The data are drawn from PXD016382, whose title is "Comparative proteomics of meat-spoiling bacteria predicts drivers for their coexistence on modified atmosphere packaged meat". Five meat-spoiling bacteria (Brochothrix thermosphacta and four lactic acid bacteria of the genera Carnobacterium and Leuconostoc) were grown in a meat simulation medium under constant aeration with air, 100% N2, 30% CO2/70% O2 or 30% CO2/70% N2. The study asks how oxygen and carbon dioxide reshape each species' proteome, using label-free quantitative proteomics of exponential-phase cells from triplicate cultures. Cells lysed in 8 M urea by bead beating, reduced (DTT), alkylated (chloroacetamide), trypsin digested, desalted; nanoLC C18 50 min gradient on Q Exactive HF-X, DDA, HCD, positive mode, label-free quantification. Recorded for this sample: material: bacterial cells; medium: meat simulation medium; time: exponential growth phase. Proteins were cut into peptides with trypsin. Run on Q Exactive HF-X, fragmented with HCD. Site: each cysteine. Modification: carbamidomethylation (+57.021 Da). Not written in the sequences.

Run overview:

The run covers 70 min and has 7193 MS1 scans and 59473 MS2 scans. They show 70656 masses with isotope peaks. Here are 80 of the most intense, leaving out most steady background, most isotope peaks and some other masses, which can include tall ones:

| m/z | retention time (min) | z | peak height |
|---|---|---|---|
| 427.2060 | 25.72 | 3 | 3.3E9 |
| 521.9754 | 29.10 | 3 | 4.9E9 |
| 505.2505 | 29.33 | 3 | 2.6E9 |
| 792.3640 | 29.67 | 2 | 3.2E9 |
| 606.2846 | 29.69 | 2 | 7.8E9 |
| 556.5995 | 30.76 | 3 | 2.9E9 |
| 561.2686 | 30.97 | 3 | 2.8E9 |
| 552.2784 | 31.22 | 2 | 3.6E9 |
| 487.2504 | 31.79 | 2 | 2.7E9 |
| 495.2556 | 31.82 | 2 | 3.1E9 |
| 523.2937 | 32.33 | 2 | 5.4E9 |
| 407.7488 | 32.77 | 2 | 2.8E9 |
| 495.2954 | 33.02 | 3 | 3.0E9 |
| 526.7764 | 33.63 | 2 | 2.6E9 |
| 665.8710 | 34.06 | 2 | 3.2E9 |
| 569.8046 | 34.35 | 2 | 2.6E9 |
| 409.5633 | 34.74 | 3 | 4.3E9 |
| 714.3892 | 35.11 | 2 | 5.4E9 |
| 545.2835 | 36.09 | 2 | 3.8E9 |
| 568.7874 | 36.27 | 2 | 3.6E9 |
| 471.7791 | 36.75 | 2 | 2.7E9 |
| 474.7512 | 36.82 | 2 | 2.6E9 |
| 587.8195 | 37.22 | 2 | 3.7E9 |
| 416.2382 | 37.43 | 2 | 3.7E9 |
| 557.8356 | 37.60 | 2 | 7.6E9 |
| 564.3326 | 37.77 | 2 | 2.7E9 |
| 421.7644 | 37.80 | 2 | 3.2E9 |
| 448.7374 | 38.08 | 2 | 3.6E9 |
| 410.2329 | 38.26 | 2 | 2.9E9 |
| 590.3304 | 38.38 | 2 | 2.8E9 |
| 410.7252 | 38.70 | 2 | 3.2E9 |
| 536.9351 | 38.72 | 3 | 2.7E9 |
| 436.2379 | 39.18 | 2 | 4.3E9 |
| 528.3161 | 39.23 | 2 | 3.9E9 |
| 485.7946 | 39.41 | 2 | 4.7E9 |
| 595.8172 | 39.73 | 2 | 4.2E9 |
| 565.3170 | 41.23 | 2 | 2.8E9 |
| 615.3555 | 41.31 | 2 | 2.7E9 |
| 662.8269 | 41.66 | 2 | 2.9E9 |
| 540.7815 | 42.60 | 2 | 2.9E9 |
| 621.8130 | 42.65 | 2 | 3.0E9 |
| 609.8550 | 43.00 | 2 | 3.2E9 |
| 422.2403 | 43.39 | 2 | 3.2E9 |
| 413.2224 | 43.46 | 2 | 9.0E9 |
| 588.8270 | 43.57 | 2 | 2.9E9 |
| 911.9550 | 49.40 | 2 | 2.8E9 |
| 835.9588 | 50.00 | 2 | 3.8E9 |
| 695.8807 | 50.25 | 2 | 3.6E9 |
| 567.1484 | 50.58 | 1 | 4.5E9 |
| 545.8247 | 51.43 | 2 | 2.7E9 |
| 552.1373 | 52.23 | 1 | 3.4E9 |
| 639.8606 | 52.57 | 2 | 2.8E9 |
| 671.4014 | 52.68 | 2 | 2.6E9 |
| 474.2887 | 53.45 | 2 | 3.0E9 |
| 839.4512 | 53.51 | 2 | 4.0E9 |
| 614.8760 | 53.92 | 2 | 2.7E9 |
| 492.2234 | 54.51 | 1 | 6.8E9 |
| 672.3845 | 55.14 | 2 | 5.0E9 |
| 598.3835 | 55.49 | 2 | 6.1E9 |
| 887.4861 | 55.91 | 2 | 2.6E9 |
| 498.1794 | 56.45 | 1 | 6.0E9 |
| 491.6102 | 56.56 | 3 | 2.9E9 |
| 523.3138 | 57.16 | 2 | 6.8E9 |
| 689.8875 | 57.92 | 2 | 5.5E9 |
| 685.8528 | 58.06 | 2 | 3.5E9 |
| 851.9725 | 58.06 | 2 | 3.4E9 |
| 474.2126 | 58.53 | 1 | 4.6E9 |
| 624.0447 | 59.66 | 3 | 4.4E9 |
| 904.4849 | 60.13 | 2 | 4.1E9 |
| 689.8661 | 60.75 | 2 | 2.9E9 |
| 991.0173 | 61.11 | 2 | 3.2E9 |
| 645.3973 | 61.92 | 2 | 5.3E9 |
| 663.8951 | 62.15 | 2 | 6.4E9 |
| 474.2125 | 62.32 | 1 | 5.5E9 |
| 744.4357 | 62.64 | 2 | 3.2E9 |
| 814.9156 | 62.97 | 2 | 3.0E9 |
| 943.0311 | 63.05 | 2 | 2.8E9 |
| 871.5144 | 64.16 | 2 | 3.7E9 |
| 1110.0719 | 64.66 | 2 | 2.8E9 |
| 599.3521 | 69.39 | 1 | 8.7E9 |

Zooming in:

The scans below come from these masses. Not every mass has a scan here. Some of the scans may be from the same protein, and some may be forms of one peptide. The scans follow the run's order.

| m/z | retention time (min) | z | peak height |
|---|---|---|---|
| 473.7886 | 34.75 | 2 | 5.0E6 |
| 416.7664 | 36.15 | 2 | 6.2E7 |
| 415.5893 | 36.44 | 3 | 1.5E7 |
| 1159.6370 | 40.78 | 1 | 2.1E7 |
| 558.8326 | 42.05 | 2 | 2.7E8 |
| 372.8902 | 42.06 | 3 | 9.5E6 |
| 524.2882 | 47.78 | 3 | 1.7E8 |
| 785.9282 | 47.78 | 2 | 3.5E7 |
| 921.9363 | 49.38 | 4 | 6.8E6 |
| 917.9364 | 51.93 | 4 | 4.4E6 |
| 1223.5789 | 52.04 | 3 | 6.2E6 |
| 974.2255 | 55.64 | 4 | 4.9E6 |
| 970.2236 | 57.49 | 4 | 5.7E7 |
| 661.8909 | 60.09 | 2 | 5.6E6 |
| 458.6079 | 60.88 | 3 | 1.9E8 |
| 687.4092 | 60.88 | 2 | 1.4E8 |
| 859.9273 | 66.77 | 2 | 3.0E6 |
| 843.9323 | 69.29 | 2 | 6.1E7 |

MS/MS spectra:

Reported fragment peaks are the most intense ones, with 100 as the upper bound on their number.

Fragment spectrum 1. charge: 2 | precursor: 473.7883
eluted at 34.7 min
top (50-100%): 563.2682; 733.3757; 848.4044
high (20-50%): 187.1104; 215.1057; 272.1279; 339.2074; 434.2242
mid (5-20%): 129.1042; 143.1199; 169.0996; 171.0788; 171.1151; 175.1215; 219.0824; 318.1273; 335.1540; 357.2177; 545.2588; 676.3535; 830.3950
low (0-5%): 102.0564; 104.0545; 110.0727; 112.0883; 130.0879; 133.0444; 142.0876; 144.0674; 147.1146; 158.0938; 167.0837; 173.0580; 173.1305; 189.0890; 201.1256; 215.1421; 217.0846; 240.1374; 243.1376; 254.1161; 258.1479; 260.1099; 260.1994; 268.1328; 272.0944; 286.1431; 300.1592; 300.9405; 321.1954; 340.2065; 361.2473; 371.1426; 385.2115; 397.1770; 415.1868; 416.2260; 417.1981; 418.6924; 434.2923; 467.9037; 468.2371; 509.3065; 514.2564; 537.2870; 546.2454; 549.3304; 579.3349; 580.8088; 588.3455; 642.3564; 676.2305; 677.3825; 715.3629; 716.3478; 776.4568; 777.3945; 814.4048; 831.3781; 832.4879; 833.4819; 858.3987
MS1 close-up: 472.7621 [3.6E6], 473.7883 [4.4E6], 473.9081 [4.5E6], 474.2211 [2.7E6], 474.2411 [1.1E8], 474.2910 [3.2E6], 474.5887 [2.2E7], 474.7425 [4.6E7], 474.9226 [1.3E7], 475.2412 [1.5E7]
Assigned peaks: y1-H2O = 129.1042, y1-NH3 = 130.0879, a2 = 143.1199, y1 = 147.1146, b2 = 171.1151, y2 = 260.1994, y5 = 549.3304, y7 = 776.4568, y8 = 833.4819
What it could be:
1. IGVQTTSLK - very likely, 90%
Source protein: DNA-directed RNA polymerase subunit beta' (rpoC, A0A2R7ZTM7)
Looks chimeric with: VDGLEVCR/2 at m/z 474.24, with y1 = 175.1215, b2 = 215.1057, b3 = 272.1279, y2 = 335.1540, b4 = 385.2115, y3 = 434.2242, b5 = 514.2564, y4 = 563.2682, y5 = 676.3535, y6 = 733.3757, y7 = 848.4044

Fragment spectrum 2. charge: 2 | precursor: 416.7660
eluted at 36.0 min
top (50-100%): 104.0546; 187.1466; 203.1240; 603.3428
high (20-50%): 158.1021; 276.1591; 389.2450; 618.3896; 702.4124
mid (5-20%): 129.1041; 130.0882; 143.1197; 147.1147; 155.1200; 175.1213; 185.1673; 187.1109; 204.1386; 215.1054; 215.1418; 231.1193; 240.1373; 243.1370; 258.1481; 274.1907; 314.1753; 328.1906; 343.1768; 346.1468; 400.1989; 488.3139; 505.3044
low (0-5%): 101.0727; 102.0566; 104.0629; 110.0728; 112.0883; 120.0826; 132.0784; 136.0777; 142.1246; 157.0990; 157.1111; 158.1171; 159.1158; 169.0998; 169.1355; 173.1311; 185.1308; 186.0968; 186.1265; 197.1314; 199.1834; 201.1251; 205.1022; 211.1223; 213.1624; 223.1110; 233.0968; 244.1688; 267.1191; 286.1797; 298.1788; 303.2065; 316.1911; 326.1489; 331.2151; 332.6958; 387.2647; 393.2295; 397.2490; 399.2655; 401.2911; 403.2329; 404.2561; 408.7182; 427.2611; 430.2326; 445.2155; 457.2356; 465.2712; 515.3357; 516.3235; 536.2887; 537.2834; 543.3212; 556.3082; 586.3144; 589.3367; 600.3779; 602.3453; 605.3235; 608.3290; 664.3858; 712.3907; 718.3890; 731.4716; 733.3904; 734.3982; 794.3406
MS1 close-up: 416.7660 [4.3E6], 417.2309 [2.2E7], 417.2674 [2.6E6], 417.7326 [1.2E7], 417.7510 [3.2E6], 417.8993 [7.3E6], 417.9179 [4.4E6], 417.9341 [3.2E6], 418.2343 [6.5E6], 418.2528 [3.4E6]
Assigned peaks: y1-H2O = 129.1041, y1-NH3 = 130.0882, y1 = 147.1147, y2-H2O = 186.1265, y2-NH3 = 187.1109, a2 = 187.1466, b2-H2O = 197.1314, y2 = 204.1386, b2 = 215.1418, y3-NH3 = 286.1797, y3 = 303.2065, y4 = 404.2561, y5 = 505.3044, y6-H2O = 600.3779, y6 = 618.3896, y7 = 731.4716
What it could be:
1. TLITTVGK - near certain, 99%
Source protein: DNA-directed RNA polymerase subunit beta' (rpoC, A0A2R7ZTM7)
Looks chimeric with: MVDVIEK/2 at m/z 417.23, with b2 = 231.1193, y2 = 276.1591, b3 = 346.1468, y3 = 389.2450, b4 = 445.2155, y4 = 488.3139, y5 = 603.3428, y6 = 702.4124

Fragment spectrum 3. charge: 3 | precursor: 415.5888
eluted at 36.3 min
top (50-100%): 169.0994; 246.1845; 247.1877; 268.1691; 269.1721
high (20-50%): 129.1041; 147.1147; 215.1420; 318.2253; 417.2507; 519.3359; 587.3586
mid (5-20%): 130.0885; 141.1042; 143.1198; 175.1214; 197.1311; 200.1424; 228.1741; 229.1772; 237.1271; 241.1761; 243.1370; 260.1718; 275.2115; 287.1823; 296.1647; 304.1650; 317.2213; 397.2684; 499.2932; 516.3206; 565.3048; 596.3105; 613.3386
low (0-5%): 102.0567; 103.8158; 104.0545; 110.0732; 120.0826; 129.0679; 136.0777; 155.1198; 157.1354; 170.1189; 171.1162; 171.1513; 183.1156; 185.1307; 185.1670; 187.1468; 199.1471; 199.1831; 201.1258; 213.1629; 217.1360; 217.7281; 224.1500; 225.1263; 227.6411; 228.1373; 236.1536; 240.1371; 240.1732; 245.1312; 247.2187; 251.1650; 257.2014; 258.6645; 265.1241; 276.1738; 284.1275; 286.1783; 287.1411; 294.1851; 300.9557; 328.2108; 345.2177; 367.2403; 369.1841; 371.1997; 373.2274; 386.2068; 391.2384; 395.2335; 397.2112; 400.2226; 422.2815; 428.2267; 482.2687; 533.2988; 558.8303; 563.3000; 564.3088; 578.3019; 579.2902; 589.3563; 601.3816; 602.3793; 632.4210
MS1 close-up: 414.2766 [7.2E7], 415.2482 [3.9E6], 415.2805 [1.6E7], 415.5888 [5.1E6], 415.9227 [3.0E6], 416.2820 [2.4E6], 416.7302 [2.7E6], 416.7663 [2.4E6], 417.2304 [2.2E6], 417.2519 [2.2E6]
Assigned peaks: immonium E = 102.0567, immonium F = 120.0826, y1-H2O = 129.1041, y1-NH3 = 130.0885, y1 = 147.1147, b2-NH3 = 240.1371, y2-H2O = 257.2014, y4^2 = 260.1718, y2 = 275.2115, b3-NH3 = 369.1841, b3 = 386.2068, y3 = 422.2815, b4-NH3 = 482.2687, b4 = 499.2932, y4 = 519.3359, y9^2 = 558.8303, b5-NH3 = 596.3105, b5 = 613.3386, y5 = 632.4210
What it could be:
1. KQEINLPFKK - very likely, 90%
Source protein: DNA-directed RNA polymerase subunit beta' (rpoC, A0A2R7ZTM7)

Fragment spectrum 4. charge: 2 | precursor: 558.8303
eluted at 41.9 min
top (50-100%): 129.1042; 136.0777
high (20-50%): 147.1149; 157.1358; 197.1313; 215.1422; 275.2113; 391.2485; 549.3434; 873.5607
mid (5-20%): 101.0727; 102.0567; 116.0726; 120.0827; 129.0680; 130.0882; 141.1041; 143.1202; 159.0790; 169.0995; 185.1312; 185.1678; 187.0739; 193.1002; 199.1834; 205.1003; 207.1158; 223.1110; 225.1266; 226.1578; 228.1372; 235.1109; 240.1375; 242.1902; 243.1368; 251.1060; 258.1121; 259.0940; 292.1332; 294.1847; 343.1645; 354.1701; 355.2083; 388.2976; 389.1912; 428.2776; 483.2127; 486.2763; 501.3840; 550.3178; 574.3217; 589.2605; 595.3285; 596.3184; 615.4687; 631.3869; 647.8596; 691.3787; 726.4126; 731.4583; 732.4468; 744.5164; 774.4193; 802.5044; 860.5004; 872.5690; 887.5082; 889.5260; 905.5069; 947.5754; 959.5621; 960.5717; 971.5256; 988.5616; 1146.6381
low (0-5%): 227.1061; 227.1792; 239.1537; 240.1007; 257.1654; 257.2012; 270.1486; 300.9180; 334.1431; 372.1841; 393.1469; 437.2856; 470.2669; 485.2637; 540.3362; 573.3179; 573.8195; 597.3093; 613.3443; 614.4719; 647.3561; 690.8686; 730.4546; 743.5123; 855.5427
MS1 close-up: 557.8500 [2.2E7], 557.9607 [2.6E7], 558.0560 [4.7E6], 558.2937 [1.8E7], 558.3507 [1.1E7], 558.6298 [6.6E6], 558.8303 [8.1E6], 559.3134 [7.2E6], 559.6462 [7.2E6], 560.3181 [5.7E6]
Relative to scan 3, this peptide measures about 128.10 Da lighter. The peaks in common include scan 3's b5 and y1. Moved by the same mass: scan 3's y3 to 294.1847 (y2 here).
Assigned peaks: immonium Q = 101.0727, immonium E = 102.0567, immonium F = 120.0827, y1-H2O = 129.1042, y1-NH3 = 130.0882, y1 = 147.1149, b2-H2O = 239.1537, b2-NH3 = 240.1375, b2 = 257.1654, y2 = 294.1847, b6-NH3^2 = 355.2083, y8-NH3^2 = 486.2763, parent-NH3^2 = 550.3178, b5-H2O = 595.3285, b5-NH3 = 596.3184, b5 = 613.3443, b6 = 726.4126, y6 = 731.4583, y7 = 860.5004, y8-NH3 = 971.5256, y8 = 988.5616
What it could be:
1. KQEINLPFK - very likely, 90%
Source protein: DNA-directed RNA polymerase subunit beta' (rpoC, A0A2R7ZTM7)
Looks chimeric with: AGYSFGEASAVDQLKK/3 at m/z 557.63, with b2 = 129.0680, y2 = 275.2113, b3 = 292.1332, y3 = 388.2976, y5 = 631.3869, y6 = 730.4546, y9 = 959.5621

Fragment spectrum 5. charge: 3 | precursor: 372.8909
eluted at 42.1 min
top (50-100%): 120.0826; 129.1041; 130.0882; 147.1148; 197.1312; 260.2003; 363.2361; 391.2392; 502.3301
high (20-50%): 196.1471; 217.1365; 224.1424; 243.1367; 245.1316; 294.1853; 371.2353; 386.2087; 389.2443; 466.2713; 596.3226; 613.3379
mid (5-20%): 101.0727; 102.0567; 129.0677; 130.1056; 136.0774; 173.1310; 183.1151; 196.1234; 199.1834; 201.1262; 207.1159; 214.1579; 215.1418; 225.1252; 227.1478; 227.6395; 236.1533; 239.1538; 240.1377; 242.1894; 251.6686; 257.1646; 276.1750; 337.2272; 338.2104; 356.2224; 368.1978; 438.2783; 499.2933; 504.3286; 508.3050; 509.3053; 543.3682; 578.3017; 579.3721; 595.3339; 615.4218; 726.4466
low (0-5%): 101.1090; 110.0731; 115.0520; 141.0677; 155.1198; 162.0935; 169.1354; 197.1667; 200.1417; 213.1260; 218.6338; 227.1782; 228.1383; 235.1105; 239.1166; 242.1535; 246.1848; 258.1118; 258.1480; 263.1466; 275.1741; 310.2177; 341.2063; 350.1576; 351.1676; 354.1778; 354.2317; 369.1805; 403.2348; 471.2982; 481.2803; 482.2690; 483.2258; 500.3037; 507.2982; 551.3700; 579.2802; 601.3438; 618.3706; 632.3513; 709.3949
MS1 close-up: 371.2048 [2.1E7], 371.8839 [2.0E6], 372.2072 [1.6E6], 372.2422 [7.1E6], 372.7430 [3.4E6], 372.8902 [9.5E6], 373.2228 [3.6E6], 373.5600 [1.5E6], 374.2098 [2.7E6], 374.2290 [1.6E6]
The same neutral mass as scan 4, at another charge and at about the same time. Recurring here: that scan's b2, b5, y1 and y2.
Assigned peaks: immonium Q = 101.0727, a1 = 101.1090, immonium E = 102.0567, immonium F = 120.0826, y1-H2O = 129.1041, y1-NH3 = 130.0882, y1-H2O+i = 130.1056, y1 = 147.1148, y3^2 = 196.1234, b2-H2O = 239.1538, b2-NH3 = 240.1377, b2 = 257.1646, y2-H2O = 276.1750, y2 = 294.1853, b3-H2O = 368.1978, b3-NH3 = 369.1805, b3 = 386.2087, y3 = 391.2392, b7-H2O^2 = 403.2348, internal INLP = 438.2783, a4 = 471.2982, b4-H2O = 481.2803, b4-NH3 = 482.2690, b4 = 499.2933, y4 = 504.3286, b5-H2O = 595.3339, y5-NH3 = 601.3438, b5 = 613.3379, y5 = 618.3706, b6-NH3 = 709.3949
What it could be:
1. KQEINLPFK - near certain, 99%
Source protein: DNA-directed RNA polymerase subunit beta' (rpoC, A0A2R7ZTM7)

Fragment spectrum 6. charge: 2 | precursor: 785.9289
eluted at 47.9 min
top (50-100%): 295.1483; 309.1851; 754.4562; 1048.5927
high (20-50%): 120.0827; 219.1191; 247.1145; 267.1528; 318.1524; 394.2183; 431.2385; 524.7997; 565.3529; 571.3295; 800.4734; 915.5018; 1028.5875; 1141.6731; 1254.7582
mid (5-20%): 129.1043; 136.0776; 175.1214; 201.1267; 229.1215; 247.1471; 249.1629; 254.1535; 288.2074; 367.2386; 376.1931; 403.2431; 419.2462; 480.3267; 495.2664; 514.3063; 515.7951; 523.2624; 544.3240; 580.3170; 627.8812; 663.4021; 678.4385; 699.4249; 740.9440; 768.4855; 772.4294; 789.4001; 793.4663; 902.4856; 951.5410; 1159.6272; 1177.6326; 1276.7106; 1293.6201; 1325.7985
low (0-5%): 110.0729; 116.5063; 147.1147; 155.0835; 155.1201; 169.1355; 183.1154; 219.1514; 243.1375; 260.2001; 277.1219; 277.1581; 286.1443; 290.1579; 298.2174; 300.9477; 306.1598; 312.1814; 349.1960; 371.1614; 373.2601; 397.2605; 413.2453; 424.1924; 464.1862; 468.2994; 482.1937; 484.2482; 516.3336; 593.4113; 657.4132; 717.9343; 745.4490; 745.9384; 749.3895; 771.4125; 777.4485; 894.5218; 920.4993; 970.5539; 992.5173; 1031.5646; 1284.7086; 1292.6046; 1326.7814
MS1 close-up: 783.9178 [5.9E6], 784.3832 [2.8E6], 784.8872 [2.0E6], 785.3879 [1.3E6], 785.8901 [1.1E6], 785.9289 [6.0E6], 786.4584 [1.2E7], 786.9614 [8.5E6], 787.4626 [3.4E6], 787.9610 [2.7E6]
Assigned peaks: immonium H = 110.0729, immonium F = 120.0827, y1-H2O = 129.1043, y1 = 147.1147, y2 = 260.2001, a2 = 267.1528, b2 = 295.1483, internal PAH = 306.1598, internal PGTD = 371.1614, internal FVE = 376.1931, b3 = 394.2183, y3 = 397.2605, internal IPAH = 419.2462, y4 = 468.2994, internal PGTDI = 484.2482, a4 = 495.2664, y10-H2O^2 = 515.7951, b4 = 523.2624, y10^2 = 524.7997, y5 = 565.3529, y11-H2O^2 = 580.3170, y6 = 678.4385, y7 = 793.4663, y8 = 894.5218, y9 = 951.5410, y10-NH3 = 1031.5646, y10 = 1048.5927, y11-H2O = 1159.6272, y11 = 1177.6326, y12 = 1276.7106
What it could be:
1. FFVEPGTDIPAHIK - near certain, 99%
Source protein: DNA-directed RNA polymerase subunit beta' (rpoC, A0A2R7ZTM7)
Looks chimeric with: M[+15.9949]VAILLDTKGPEIR/2 at m/z 786.46, with y1 = 175.1214, b2 = 247.1145, y2 = 288.2074, b3 = 318.1524, b4 = 431.2385, y4 = 514.3063, b5 = 544.3240, y5 = 571.3295, b6 = 657.4132, y6 = 699.4249, y7 = 800.4734, y8 = 915.5018, y9 = 1028.5875, y10 = 1141.6731, y11 = 1254.7582, b12 = 1284.7086, y12 = 1325.7985

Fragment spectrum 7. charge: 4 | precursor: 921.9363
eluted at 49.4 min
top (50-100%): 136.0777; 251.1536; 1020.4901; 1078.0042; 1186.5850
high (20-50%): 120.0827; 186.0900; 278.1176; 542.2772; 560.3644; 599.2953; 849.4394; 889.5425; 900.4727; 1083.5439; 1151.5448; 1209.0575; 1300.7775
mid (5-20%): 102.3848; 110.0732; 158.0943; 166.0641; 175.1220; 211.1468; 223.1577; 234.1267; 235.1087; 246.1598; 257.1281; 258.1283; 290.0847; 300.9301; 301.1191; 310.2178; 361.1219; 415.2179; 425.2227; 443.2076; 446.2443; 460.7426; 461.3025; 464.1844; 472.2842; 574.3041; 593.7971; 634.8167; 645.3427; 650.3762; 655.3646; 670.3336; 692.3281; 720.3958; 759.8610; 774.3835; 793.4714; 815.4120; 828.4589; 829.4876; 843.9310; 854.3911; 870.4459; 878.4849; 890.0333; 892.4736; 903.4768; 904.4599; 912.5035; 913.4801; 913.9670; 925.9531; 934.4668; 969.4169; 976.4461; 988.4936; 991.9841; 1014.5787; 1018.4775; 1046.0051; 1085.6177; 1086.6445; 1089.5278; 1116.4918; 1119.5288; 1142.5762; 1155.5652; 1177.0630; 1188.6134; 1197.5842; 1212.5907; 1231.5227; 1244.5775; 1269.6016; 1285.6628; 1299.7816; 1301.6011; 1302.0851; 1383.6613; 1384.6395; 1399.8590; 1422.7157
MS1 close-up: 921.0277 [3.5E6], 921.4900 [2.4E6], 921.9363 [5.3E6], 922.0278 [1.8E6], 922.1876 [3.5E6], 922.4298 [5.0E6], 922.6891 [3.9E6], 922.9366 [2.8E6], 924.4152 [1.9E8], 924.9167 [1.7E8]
Assigned peaks: immonium H = 110.0732, immonium F = 120.0827, immonium Y = 136.0777, y1-NH3 = 158.0943, y1 = 175.1220, internal NA = 186.0900, internal PL = 211.1468, a2 = 223.1577, internal AY = 235.1087, y2 = 246.1598, b2 = 251.1536, internal YN = 278.1176, internal CE = 290.0847, internal NAD = 301.1191, internal PLV = 310.2178, internal CEA = 361.1219, b7^2 = 425.2227, y4 = 446.2443, b8^2 = 460.7426, internal YNAD = 464.1844, b9^2 = 542.2772, b5 = 560.3644, y5 = 574.3041, y11^2 = 593.7971, b10^2 = 599.2953, b11^2 = 634.8167, y6 = 645.3427, internal PLVCEA = 670.3336, b12^2 = 692.3281, b6 = 720.3958, y7 = 774.3835, b7 = 849.4394, y16^2 = 870.4459, y17-NH3^2 = 925.9531, y17^2 = 934.4668, y9 = 976.4461, y19-CH4SO^2 = 988.4936, y18^2 = 991.9841, y19^2 = 1020.4901, y20-CH4SO^2 = 1046.0051, y20^2 = 1078.0042, b9 = 1083.5439, y10 = 1089.5278, y21^2 = 1151.5448, y11 = 1186.5850, b10 = 1197.5842, y22^2 = 1209.0575, y23^2 = 1244.5775, y24-CH4SO^2 = 1269.6016, y12 = 1285.6628, y24^2 = 1301.6011, b12 = 1383.6613, y13 = 1422.7157
What it could be:
1. LHPLVCEAYNADFDGDQM[+15.9949]AVHVPLSDEAQAEAR - near certain, 99%
Source protein: DNA-directed RNA polymerase subunit beta' (rpoC, A0A2R7ZTM7)

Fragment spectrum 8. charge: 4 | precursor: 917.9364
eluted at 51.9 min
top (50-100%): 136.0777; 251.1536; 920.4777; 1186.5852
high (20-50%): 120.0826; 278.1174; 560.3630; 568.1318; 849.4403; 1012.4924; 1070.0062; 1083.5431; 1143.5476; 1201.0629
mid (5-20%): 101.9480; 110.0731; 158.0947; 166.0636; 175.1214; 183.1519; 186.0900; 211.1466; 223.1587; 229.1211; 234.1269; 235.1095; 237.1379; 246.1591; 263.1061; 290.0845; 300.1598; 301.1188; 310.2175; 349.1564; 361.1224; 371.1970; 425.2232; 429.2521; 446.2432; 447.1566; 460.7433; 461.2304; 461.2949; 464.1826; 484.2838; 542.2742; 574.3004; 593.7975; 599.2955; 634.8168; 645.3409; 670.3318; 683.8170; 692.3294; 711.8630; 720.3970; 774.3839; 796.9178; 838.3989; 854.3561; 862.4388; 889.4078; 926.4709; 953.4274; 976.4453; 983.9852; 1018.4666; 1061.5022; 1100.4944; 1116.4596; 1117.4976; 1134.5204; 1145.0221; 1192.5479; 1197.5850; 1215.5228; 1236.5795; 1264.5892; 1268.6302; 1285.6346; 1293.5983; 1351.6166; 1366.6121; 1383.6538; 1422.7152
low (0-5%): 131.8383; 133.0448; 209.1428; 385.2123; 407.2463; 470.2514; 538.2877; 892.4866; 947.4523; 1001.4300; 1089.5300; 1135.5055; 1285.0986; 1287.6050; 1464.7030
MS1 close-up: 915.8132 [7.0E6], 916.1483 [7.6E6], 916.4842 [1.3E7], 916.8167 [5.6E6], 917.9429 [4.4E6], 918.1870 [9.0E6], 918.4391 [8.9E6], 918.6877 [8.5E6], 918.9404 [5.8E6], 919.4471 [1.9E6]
Compared with scan 7, the neutral mass is about 16.00 Da lighter. The peaks in common include scan 7's y5, y6, y7, y9, y10, y11, y11^2 and y13. Shifted by that mass, divided by the ion's charge: scan 7's y16^2 to 862.4388, y17^2 to 926.4709, y18^2 to 983.9852, y19^2 to 1012.4924, y20^2 to 1070.0062.
Assigned peaks: immonium H = 110.0731, immonium F = 120.0826, immonium C(cam) = 133.0448, immonium Y = 136.0777, y1-NH3 = 158.0947, y1 = 175.1214, internal PL-CO = 183.1519, internal NA = 186.0900, internal VH-CO = 209.1428, internal PL = 211.1466, a2 = 223.1587, internal AY = 235.1095, internal VH = 237.1379, y2 = 246.1591, b2 = 251.1536, internal DF = 263.1061, internal YN = 278.1174, internal CE = 290.0845, internal NAD = 301.1188, internal PLV = 310.2175, internal AYN = 349.1564, internal CEA = 361.1224, internal AVHV = 407.2463, b7^2 = 425.2232, y4 = 446.2432, b8^2 = 460.7433, b4 = 461.2949, internal YNAD = 464.1826, internal PLVC = 470.2514, b9^2 = 542.2742, b5 = 560.3630, y5 = 574.3004, y11^2 = 593.7975, b10^2 = 599.2955, b11^2 = 634.8168, y6 = 645.3409, internal PLVCEA = 670.3318, b12-NH3^2 = 683.8170, b12^2 = 692.3294, y13^2 = 711.8630, b6 = 720.3970, y7 = 774.3839, y15^2 = 796.9178, b7 = 849.4403, y16^2 = 862.4388, y8 = 889.4078, a8 = 892.4866, b8 = 920.4777, y17^2 = 926.4709, y9 = 976.4453, y18^2 = 983.9852, y19^2 = 1012.4924, y20-NH3^2 = 1061.5022, y20^2 = 1070.0062, b9 = 1083.5431, y10 = 1089.5300, y21^2 = 1143.5476, y11 = 1186.5852, b21^2 = 1192.5479, b10 = 1197.5850, y22^2 = 1201.0629, y23^2 = 1236.5795, b11 = 1268.6302, y24^2 = 1293.5983, b12 = 1383.6538, y13 = 1422.7152
What it could be:
1. LHPLVCEAYNADFDGDQMAVHVPLSDEAQAEAR - near certain, 99%
Source protein: DNA-directed RNA polymerase subunit beta' (rpoC, A0A2R7ZTM7)

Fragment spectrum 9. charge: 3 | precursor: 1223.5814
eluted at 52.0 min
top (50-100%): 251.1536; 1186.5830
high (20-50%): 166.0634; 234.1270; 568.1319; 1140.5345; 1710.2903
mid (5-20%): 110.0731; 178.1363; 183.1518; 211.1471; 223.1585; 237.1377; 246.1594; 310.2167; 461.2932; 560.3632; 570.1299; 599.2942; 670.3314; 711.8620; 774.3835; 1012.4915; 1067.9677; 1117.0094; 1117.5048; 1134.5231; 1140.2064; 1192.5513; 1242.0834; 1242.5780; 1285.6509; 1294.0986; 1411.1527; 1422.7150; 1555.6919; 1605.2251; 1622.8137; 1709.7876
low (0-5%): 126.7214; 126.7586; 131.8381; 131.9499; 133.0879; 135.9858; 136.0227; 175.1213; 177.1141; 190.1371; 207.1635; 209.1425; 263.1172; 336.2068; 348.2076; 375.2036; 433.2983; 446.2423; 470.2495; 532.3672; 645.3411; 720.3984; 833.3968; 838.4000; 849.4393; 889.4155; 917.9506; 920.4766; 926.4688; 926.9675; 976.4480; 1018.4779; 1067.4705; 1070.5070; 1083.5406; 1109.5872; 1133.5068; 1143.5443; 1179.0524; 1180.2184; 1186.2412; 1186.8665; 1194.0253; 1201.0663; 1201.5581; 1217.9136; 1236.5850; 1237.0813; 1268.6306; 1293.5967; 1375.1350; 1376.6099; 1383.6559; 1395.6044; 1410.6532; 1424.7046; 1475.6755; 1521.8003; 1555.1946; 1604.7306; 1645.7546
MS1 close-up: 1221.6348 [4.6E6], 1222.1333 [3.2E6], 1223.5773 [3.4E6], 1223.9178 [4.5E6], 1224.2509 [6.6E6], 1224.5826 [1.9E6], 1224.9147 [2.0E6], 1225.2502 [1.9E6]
The same neutral mass as scan 8, in a different charge state and at about the same time. Shared peaks include scan 8's y13, y13^2, y17^2, y19^2, y21^2, y22^2, y23^2 and y24^2.
Assigned peaks: immonium H = 110.0731, y1 = 175.1213, internal PL-CO = 183.1518, internal VH-CO = 209.1425, internal PL = 211.1471, a2 = 223.1585, internal VH = 237.1377, y2 = 246.1594, b2 = 251.1536, internal PLV = 310.2167, internal VHV = 336.2068, b3 = 348.2076, y3 = 375.2036, a4 = 433.2983, y4 = 446.2423, b4 = 461.2932, internal PLVC = 470.2495, a5 = 532.3672, b5 = 560.3632, b10^2 = 599.2942, y6 = 645.3411, internal PLVCEA = 670.3314, y13^2 = 711.8620, b6 = 720.3984, y7 = 774.3835, b7 = 849.4393, y8 = 889.4155, y17-NH3^2 = 917.9506, b8 = 920.4766, y17^2 = 926.4688, y17^2+i = 926.9675, y9 = 976.4480, y19^2 = 1012.4915, b9 = 1083.5406, y21^2 = 1143.5443, y11 = 1186.5830, b21^2 = 1192.5513, y22^2 = 1201.0663, y22^2+i = 1201.5581, parent-NH3^3 = 1217.9136, y23^2 = 1236.5850, y23^2+i = 1237.0813, b22^2 = 1242.0834, b22^2+i = 1242.5780, b11 = 1268.6306, y12 = 1285.6509, y24^2 = 1293.5967, y24^2+i = 1294.0986, y25^2 = 1375.1350, b12 = 1383.6559, y26^2 = 1410.6532, y26^2+i = 1411.1527, y13 = 1422.7150, y14 = 1521.8003, y28^2 = 1555.1946, y28^2+i = 1555.6919, y29^2 = 1604.7306, y29^2+i = 1605.2251, b14 = 1645.7546, y31^2 = 1709.7876, y31^2+i = 1710.2903
What it could be:
1. LHPLVCEAYNADFDGDQMAVHVPLSDEAQAEAR - near certain, 99%
Source protein: DNA-directed RNA polymerase subunit beta' (rpoC, A0A2R7ZTM7)

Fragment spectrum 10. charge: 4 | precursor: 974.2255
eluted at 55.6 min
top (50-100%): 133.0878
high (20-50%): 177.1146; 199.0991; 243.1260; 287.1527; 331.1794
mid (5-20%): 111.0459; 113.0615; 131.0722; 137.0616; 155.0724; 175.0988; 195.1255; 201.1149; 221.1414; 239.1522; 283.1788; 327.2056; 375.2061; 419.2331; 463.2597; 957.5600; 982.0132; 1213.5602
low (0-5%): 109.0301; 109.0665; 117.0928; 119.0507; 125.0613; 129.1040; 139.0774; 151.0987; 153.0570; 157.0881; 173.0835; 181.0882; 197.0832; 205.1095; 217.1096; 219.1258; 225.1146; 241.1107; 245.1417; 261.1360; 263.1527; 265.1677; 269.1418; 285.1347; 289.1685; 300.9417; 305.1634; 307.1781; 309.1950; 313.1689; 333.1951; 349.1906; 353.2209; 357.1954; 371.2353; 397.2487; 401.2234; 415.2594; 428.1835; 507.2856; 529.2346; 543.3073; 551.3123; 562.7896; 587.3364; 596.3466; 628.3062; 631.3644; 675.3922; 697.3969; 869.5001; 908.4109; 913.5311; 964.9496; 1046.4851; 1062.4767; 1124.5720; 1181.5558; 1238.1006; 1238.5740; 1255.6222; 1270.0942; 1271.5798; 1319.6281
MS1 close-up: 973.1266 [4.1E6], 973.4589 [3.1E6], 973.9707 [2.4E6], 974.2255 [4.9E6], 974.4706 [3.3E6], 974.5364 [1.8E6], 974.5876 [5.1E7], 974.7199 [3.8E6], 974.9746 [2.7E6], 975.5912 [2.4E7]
Assigned peaks: y1-H2O = 129.1040, b11^2 = 562.7896, b6 = 596.3466, b12^2 = 628.3062, b7 = 697.3969, y15^2 = 908.4109, y16^2 = 964.9496, y17^2 = 1046.4851, b11 = 1124.5720, y20-CH4SO^2 = 1181.5558, y20^2 = 1213.5602, y21-CH4SO^2 = 1238.1006, b12 = 1255.6222, y21^2 = 1270.0942, y22^2 = 1319.6281
What it could be:
1. DGKPVVTPSQDMVLGNYYLTM[+15.9949]EEEQREGEGMVFK selected as M+1 - long shot, 30%
2. DGKPVVTPSQDMVLGNYYLTMEEEQREGEGM[+15.9949]VFK selected as M+1 - long shot, 30%
3. anything else - toss-up, 40%
Source protein: DNA-directed RNA polymerase subunit beta' (rpoC, A0A2R7ZTM7), if the peptide is right

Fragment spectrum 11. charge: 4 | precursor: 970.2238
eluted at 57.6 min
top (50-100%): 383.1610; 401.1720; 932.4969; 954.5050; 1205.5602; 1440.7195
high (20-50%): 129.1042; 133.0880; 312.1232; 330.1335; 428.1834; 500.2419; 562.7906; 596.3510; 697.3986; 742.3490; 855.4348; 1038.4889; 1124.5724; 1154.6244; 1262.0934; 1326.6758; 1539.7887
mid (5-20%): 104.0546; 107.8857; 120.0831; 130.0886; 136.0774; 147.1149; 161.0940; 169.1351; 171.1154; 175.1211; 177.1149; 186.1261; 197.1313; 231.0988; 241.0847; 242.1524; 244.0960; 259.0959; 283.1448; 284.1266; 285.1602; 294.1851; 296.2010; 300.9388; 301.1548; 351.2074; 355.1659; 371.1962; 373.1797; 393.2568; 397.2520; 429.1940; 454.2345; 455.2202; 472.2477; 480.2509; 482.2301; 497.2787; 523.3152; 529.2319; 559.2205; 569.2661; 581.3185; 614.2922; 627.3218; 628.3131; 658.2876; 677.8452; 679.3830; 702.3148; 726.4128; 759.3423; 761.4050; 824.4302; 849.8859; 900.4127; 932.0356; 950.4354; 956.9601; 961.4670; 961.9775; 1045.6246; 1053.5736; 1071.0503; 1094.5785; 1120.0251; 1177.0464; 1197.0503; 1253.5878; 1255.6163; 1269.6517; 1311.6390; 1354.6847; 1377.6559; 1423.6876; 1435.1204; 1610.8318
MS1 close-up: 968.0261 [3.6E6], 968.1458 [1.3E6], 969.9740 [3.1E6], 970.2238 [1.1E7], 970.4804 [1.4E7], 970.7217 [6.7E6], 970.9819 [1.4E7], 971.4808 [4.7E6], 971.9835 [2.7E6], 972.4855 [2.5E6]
Assigned peaks: immonium M = 104.0546, immonium F = 120.0831, y1-H2O = 129.1042, y1-NH3 = 130.0886, immonium Y = 136.0774, y1 = 147.1149, y3^2 = 197.1313, internal GEG = 244.0960, b3-H2O = 283.1448, b3-NH3 = 284.1266, internal LGN = 285.1602, y2 = 294.1851, internal PVV = 296.2010, b3 = 301.1548, y3 = 393.2568, internal PVVT = 397.2520, internal PSQD = 428.1834, b5-NH3 = 480.2509, b5 = 497.2787, b11^2 = 562.7906, y5 = 581.3185, b6 = 596.3510, b12^2 = 628.3131, b13^2 = 677.8452, b7-H2O = 679.3830, b7 = 697.3986, y14^2 = 849.8859, y15^2 = 900.4127, y16^2 = 956.9601, y17^2 = 1038.4889, y18^2 = 1120.0251, b11 = 1124.5724, y19^2 = 1177.0464, y20-NH3^2 = 1197.0503, y20^2 = 1205.5602, y21-NH3^2 = 1253.5878, b12 = 1255.6163, y21^2 = 1262.0934, y22^2 = 1311.6390, b13 = 1354.6847
What it could be:
1. DGKPVVTPSQDMVLGNYYLTMEEEQREGEGMVFK selected as M+1 - near certain, 99%
Source protein: DNA-directed RNA polymerase subunit beta' (rpoC, A0A2R7ZTM7)

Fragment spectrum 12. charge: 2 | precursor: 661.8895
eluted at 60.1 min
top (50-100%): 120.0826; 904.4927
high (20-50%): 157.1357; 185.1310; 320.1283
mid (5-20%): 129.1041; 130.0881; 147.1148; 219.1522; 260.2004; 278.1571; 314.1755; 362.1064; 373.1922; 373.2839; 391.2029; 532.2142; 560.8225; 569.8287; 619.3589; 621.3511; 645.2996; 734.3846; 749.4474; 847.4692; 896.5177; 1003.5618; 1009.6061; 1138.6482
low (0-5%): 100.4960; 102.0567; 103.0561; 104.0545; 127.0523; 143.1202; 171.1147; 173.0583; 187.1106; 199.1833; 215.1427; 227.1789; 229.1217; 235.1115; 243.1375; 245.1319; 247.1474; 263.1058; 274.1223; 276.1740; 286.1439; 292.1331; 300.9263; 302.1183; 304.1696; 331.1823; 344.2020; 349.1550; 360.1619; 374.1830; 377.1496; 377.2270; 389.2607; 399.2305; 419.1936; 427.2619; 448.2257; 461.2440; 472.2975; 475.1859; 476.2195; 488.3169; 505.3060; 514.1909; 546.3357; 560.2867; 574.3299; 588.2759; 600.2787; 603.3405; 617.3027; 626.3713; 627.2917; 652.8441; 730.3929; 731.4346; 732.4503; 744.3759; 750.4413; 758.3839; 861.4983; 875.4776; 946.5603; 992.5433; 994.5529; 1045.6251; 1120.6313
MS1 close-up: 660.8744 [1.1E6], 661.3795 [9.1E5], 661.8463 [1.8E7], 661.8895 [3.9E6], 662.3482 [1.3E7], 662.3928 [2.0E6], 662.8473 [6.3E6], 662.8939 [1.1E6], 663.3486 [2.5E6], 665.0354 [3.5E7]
Assigned peaks: immonium E = 102.0567, immonium M = 104.0545, immonium F = 120.0826, y1-H2O = 129.1041, y1-NH3 = 130.0881, y1 = 147.1148, a2 = 157.1357, b2 = 185.1310, internal IE-CO = 215.1427, internal FV-CO = 219.1522, internal IE = 243.1375, internal PF = 245.1319, internal FV = 247.1474, internal FK = 276.1740, y2 = 278.1571, b3 = 314.1755, internal PFV = 344.2020, y3 = 377.2270, internal LFK = 389.2607, b4 = 427.2619, internal KPFV = 472.2975, y8^2 = 505.3060, a5 = 546.3357, y9-H2O^2 = 560.8225, y9^2 = 569.8287, b5 = 574.3299, y5 = 621.3511, y10^2 = 626.3713, y6 = 749.4474, y7 = 896.5177, b8 = 946.5603, y8 = 1009.6061, b9 = 1045.6251, y9-H2O = 1120.6313, y9 = 1138.6482
What it could be:
1. AIELFKPFVMK - near certain, 99%
Source protein: DNA-directed RNA polymerase subunit beta' (rpoC, A0A2R7ZTM7)

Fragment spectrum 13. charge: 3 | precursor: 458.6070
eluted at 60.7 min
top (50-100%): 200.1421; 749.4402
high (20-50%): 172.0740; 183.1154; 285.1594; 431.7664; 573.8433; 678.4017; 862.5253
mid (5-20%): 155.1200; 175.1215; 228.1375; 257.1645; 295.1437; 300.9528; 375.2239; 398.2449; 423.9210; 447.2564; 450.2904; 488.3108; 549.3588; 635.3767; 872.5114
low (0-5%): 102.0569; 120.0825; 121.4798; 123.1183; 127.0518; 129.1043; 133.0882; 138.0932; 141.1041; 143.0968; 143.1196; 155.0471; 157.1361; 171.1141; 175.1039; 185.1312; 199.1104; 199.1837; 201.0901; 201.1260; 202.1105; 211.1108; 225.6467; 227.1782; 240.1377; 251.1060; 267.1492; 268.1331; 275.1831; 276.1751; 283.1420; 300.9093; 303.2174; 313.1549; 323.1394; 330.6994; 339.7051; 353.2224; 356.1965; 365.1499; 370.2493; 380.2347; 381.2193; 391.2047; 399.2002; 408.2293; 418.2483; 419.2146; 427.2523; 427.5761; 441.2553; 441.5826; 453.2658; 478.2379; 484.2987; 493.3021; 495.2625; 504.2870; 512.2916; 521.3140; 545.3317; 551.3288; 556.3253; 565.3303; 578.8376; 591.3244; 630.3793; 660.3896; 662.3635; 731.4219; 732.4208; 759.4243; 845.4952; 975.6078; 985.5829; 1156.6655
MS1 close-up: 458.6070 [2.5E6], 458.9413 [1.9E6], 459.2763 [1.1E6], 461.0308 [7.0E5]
Assigned peaks: immonium E = 102.0569, immonium F = 120.0825, internal LG-CO = 143.1196, internal IA-CO = 157.1361, internal LG = 171.1141, internal GN = 172.0740, y1 = 175.1215, internal IA = 185.1312, internal II-CO = 199.1837, a2 = 200.1421, internal AE = 201.0901, b2-NH3 = 211.1108, y3^2 = 225.6467, internal II = 227.1782, b2 = 228.1375, a3 = 257.1645, b3-H2O = 267.1492, b3-NH3 = 268.1331, y4^2 = 275.1831, internal FK = 276.1751, b3 = 285.1594, y2 = 303.2174, y5-H2O^2 = 330.6994, y5^2 = 339.7051, y6^2 = 375.2239, internal LGNI = 398.2449, b4 = 399.2002, y7^2 = 431.7664, y3 = 450.2904, y8^2 = 488.3108, b5-NH3 = 495.2625, internal EVFK = 504.2870, b5 = 512.2916, y9^2 = 545.3317, y4 = 549.3588, y10-NH3^2 = 565.3303, y10^2 = 573.8433, y11^2 = 630.3793, y5-H2O = 660.3896, y5 = 678.4017, y6-NH3 = 732.4208, y6 = 749.4402, y7-NH3 = 845.4952, y7 = 862.5253, y8 = 975.6078
What it could be:
1. NLGNIIAEVFKR - near certain, 99%
Source protein: DNA-directed RNA polymerase subunit beta' (rpoC, A0A2R7ZTM7)

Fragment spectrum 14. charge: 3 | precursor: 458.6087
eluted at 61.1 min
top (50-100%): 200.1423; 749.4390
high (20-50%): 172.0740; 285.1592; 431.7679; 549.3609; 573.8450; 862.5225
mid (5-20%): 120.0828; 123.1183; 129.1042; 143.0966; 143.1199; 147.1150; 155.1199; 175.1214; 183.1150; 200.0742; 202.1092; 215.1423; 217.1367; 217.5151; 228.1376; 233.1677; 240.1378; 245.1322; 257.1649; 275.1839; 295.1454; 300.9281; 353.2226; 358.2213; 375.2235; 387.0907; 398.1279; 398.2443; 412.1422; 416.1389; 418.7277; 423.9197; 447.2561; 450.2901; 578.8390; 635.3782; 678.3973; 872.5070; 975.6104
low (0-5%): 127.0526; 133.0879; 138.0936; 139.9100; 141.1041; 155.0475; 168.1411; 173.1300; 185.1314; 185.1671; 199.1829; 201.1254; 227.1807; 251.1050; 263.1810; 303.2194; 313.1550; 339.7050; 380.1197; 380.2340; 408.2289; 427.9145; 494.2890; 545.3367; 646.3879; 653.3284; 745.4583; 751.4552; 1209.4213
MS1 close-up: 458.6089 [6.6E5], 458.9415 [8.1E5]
Same precursor as scan 13 and at about the same time. Recurring here: that scan's y5^2, y6, y6^2, y7, y7^2, y8, y9^2 and y10^2.
Assigned peaks: immonium F = 120.0828, internal GN = 172.0740, y1 = 175.1214, internal IA = 185.1314, internal II-CO = 199.1829, a2 = 200.1423, y3-NH3^2 = 217.1367, internal II = 227.1807, b2 = 228.1376, a3 = 257.1649, y4^2 = 275.1839, b3 = 285.1592, y2 = 303.2194, y5^2 = 339.7050, y6^2 = 375.2235, internal LGNI = 398.2443, y7^2 = 431.7679, y3 = 450.2901, y9^2 = 545.3367, y4 = 549.3609, y10^2 = 573.8450, y5 = 678.3973, y6 = 749.4390, y7 = 862.5225, y8 = 975.6104
What it could be:
1. NLGNIIAEVFKR - near certain, 99%
Source protein: DNA-directed RNA polymerase subunit beta' (rpoC, A0A2R7ZTM7)

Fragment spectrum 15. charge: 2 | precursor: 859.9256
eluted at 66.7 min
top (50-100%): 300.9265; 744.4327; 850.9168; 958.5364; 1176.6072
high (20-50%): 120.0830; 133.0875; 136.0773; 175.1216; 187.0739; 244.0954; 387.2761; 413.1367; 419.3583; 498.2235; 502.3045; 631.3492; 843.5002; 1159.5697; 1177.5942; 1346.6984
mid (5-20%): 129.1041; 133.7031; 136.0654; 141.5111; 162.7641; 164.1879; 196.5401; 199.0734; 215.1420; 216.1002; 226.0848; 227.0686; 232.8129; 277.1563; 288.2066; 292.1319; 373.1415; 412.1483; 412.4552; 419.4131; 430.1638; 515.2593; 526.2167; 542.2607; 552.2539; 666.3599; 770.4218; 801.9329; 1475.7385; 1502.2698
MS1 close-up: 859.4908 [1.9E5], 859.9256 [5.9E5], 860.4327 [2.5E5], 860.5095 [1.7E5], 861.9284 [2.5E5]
Assigned peaks: y1 = 175.1216, internal EG = 187.0739, a2 = 216.1002, b2-H2O = 226.0848, b2-NH3 = 227.0686, b2 = 244.0954, y2 = 288.2066, b3 = 373.1415, y3 = 387.2761, b4-H2O = 412.1483, b4-NH3 = 413.1367, b4 = 430.1638, y4 = 502.3045, b5-NH3 = 526.2167, y5 = 631.3492, y6 = 744.4327, y7 = 843.5002, parent-H2O^2 = 850.9168, y8 = 958.5364, y9-NH3 = 1159.5697, y9 = 1176.6072, y11 = 1346.6984, y12 = 1475.7385
What it could be:
1. QDEGIW[+31.9898]DVLEDVIR - very likely, 90%
Source protein: DNA-directed RNA polymerase subunit beta' (rpoC, A0A2R7ZTM7)

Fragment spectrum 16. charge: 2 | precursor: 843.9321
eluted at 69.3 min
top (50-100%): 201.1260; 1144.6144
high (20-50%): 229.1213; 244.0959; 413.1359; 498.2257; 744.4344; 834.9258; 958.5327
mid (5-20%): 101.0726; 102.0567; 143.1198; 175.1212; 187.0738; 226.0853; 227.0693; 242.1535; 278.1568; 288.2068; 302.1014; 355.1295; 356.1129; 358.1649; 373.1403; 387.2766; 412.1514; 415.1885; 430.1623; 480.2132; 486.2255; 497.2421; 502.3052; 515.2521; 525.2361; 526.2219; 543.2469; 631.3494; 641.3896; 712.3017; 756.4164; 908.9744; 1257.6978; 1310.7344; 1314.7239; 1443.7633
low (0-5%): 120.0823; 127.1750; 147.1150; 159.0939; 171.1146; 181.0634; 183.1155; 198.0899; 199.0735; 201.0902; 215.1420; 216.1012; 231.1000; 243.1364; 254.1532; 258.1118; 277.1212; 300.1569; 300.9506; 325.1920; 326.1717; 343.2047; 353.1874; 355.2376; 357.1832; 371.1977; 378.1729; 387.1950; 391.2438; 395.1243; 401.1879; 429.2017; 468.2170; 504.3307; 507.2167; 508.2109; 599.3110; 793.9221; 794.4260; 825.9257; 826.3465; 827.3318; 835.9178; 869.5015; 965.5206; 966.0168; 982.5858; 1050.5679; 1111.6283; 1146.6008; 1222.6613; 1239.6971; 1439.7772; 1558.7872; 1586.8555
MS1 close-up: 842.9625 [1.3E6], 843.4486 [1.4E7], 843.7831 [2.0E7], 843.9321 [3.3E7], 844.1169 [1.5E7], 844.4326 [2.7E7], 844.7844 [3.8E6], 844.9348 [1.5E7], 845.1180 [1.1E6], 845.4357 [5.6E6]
Relative to scan 15, this peptide measures about 31.99 Da lighter. Recurring here: that scan's b4, y1, y2, y3, y4, y5, y6 and y8. Moved by the same mass: scan 15's y9 to 1144.6144, y11 to 1314.7239, y12 to 1443.7633.
Assigned peaks: a1 = 101.0726, immonium E = 102.0567, internal GI-CO = 143.1198, immonium W = 159.0939, internal GI = 171.1146, y1 = 175.1212, internal EG = 187.0738, internal LE-CO = 215.1420, a2 = 216.1012, b2-H2O = 226.0853, b2-NH3 = 227.0693, internal LE = 243.1364, b2 = 244.0959, y2 = 288.2068, internal EGI = 300.1569, internal DEG = 302.1014, b3-H2O = 355.1295, b3-NH3 = 356.1129, internal LED = 358.1649, b3 = 373.1403, y3 = 387.2766, internal WDV = 401.1879, b4-H2O = 412.1514, b4-NH3 = 413.1359, internal DEGI = 415.1885, b4 = 430.1623, y4 = 502.3052, a5 = 515.2521, b5-H2O = 525.2361, b5-NH3 = 526.2219, b5 = 543.2469, y5 = 631.3494, b6-NH3 = 712.3017, y6 = 744.4344, b7-H2O = 826.3465, b7-NH3 = 827.3318, parent-H2O^2 = 834.9258, y8 = 958.5327, y9 = 1144.6144, y10-H2O = 1239.6971, y10 = 1257.6978, y11 = 1314.7239, y12 = 1443.7633, y13 = 1558.7872
What it could be:
1. QDEGIWDVLEDVIR - near certain, 99%
Source protein: DNA-directed RNA polymerase subunit beta' (rpoC, A0A2R7ZTM7)

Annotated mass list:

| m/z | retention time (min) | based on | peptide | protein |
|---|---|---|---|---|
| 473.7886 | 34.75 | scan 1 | IGVQTTSLK | rpoC |
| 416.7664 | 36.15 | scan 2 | TLITTVGK | rpoC |
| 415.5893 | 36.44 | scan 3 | KQEINLPFKK | rpoC |
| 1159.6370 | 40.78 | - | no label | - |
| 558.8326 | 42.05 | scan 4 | KQEINLPFK | rpoC |
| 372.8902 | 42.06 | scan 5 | KQEINLPFK | rpoC |
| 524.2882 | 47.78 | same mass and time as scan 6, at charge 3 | FFVEPGTDIPAHIK | rpoC |
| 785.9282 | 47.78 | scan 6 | FFVEPGTDIPAHIK | rpoC |
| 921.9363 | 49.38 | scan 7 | LHPLVCEAYNADFDGDQM[+15.9949]AVHVPLSDEAQAEAR | rpoC |
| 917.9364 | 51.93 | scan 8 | LHPLVCEAYNADFDGDQMAVHVPLSDEAQAEAR | rpoC |
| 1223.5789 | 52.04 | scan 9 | LHPLVCEAYNADFDGDQMAVHVPLSDEAQAEAR | rpoC |
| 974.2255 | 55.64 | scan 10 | DGKPVVTPSQDMVLGNYYLTM[+15.9949]EEEQREGEGMVFK selected as M+1 (only a guess) | rpoC, if the peptide is right |
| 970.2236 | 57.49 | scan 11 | DGKPVVTPSQDMVLGNYYLTMEEEQREGEGMVFK selected as M+1 | rpoC |
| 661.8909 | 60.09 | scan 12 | AIELFKPFVMK | rpoC |
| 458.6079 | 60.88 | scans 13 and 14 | NLGNIIAEVFKR | rpoC |
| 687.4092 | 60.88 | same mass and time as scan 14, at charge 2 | NLGNIIAEVFKR | rpoC |
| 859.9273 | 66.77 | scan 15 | QDEGIW[+31.9898]DVLEDVIR | rpoC |
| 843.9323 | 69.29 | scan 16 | QDEGIWDVLEDVIR | rpoC |

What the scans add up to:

- Scans 1, 2, 3, 4, 5, 6, 7, 8, 9, 11, 12, 13, 14, 15 and 16: 10 peptides of DNA-directed RNA polymerase subunit beta' (rpoC, A0A2R7ZTM7). These scans cover residues 362-372, 393-406, 438-470, 484-517, 537-545, 557-564, 594-617 and 619-630 of its 1209 residues. Scan 10 may belong here too.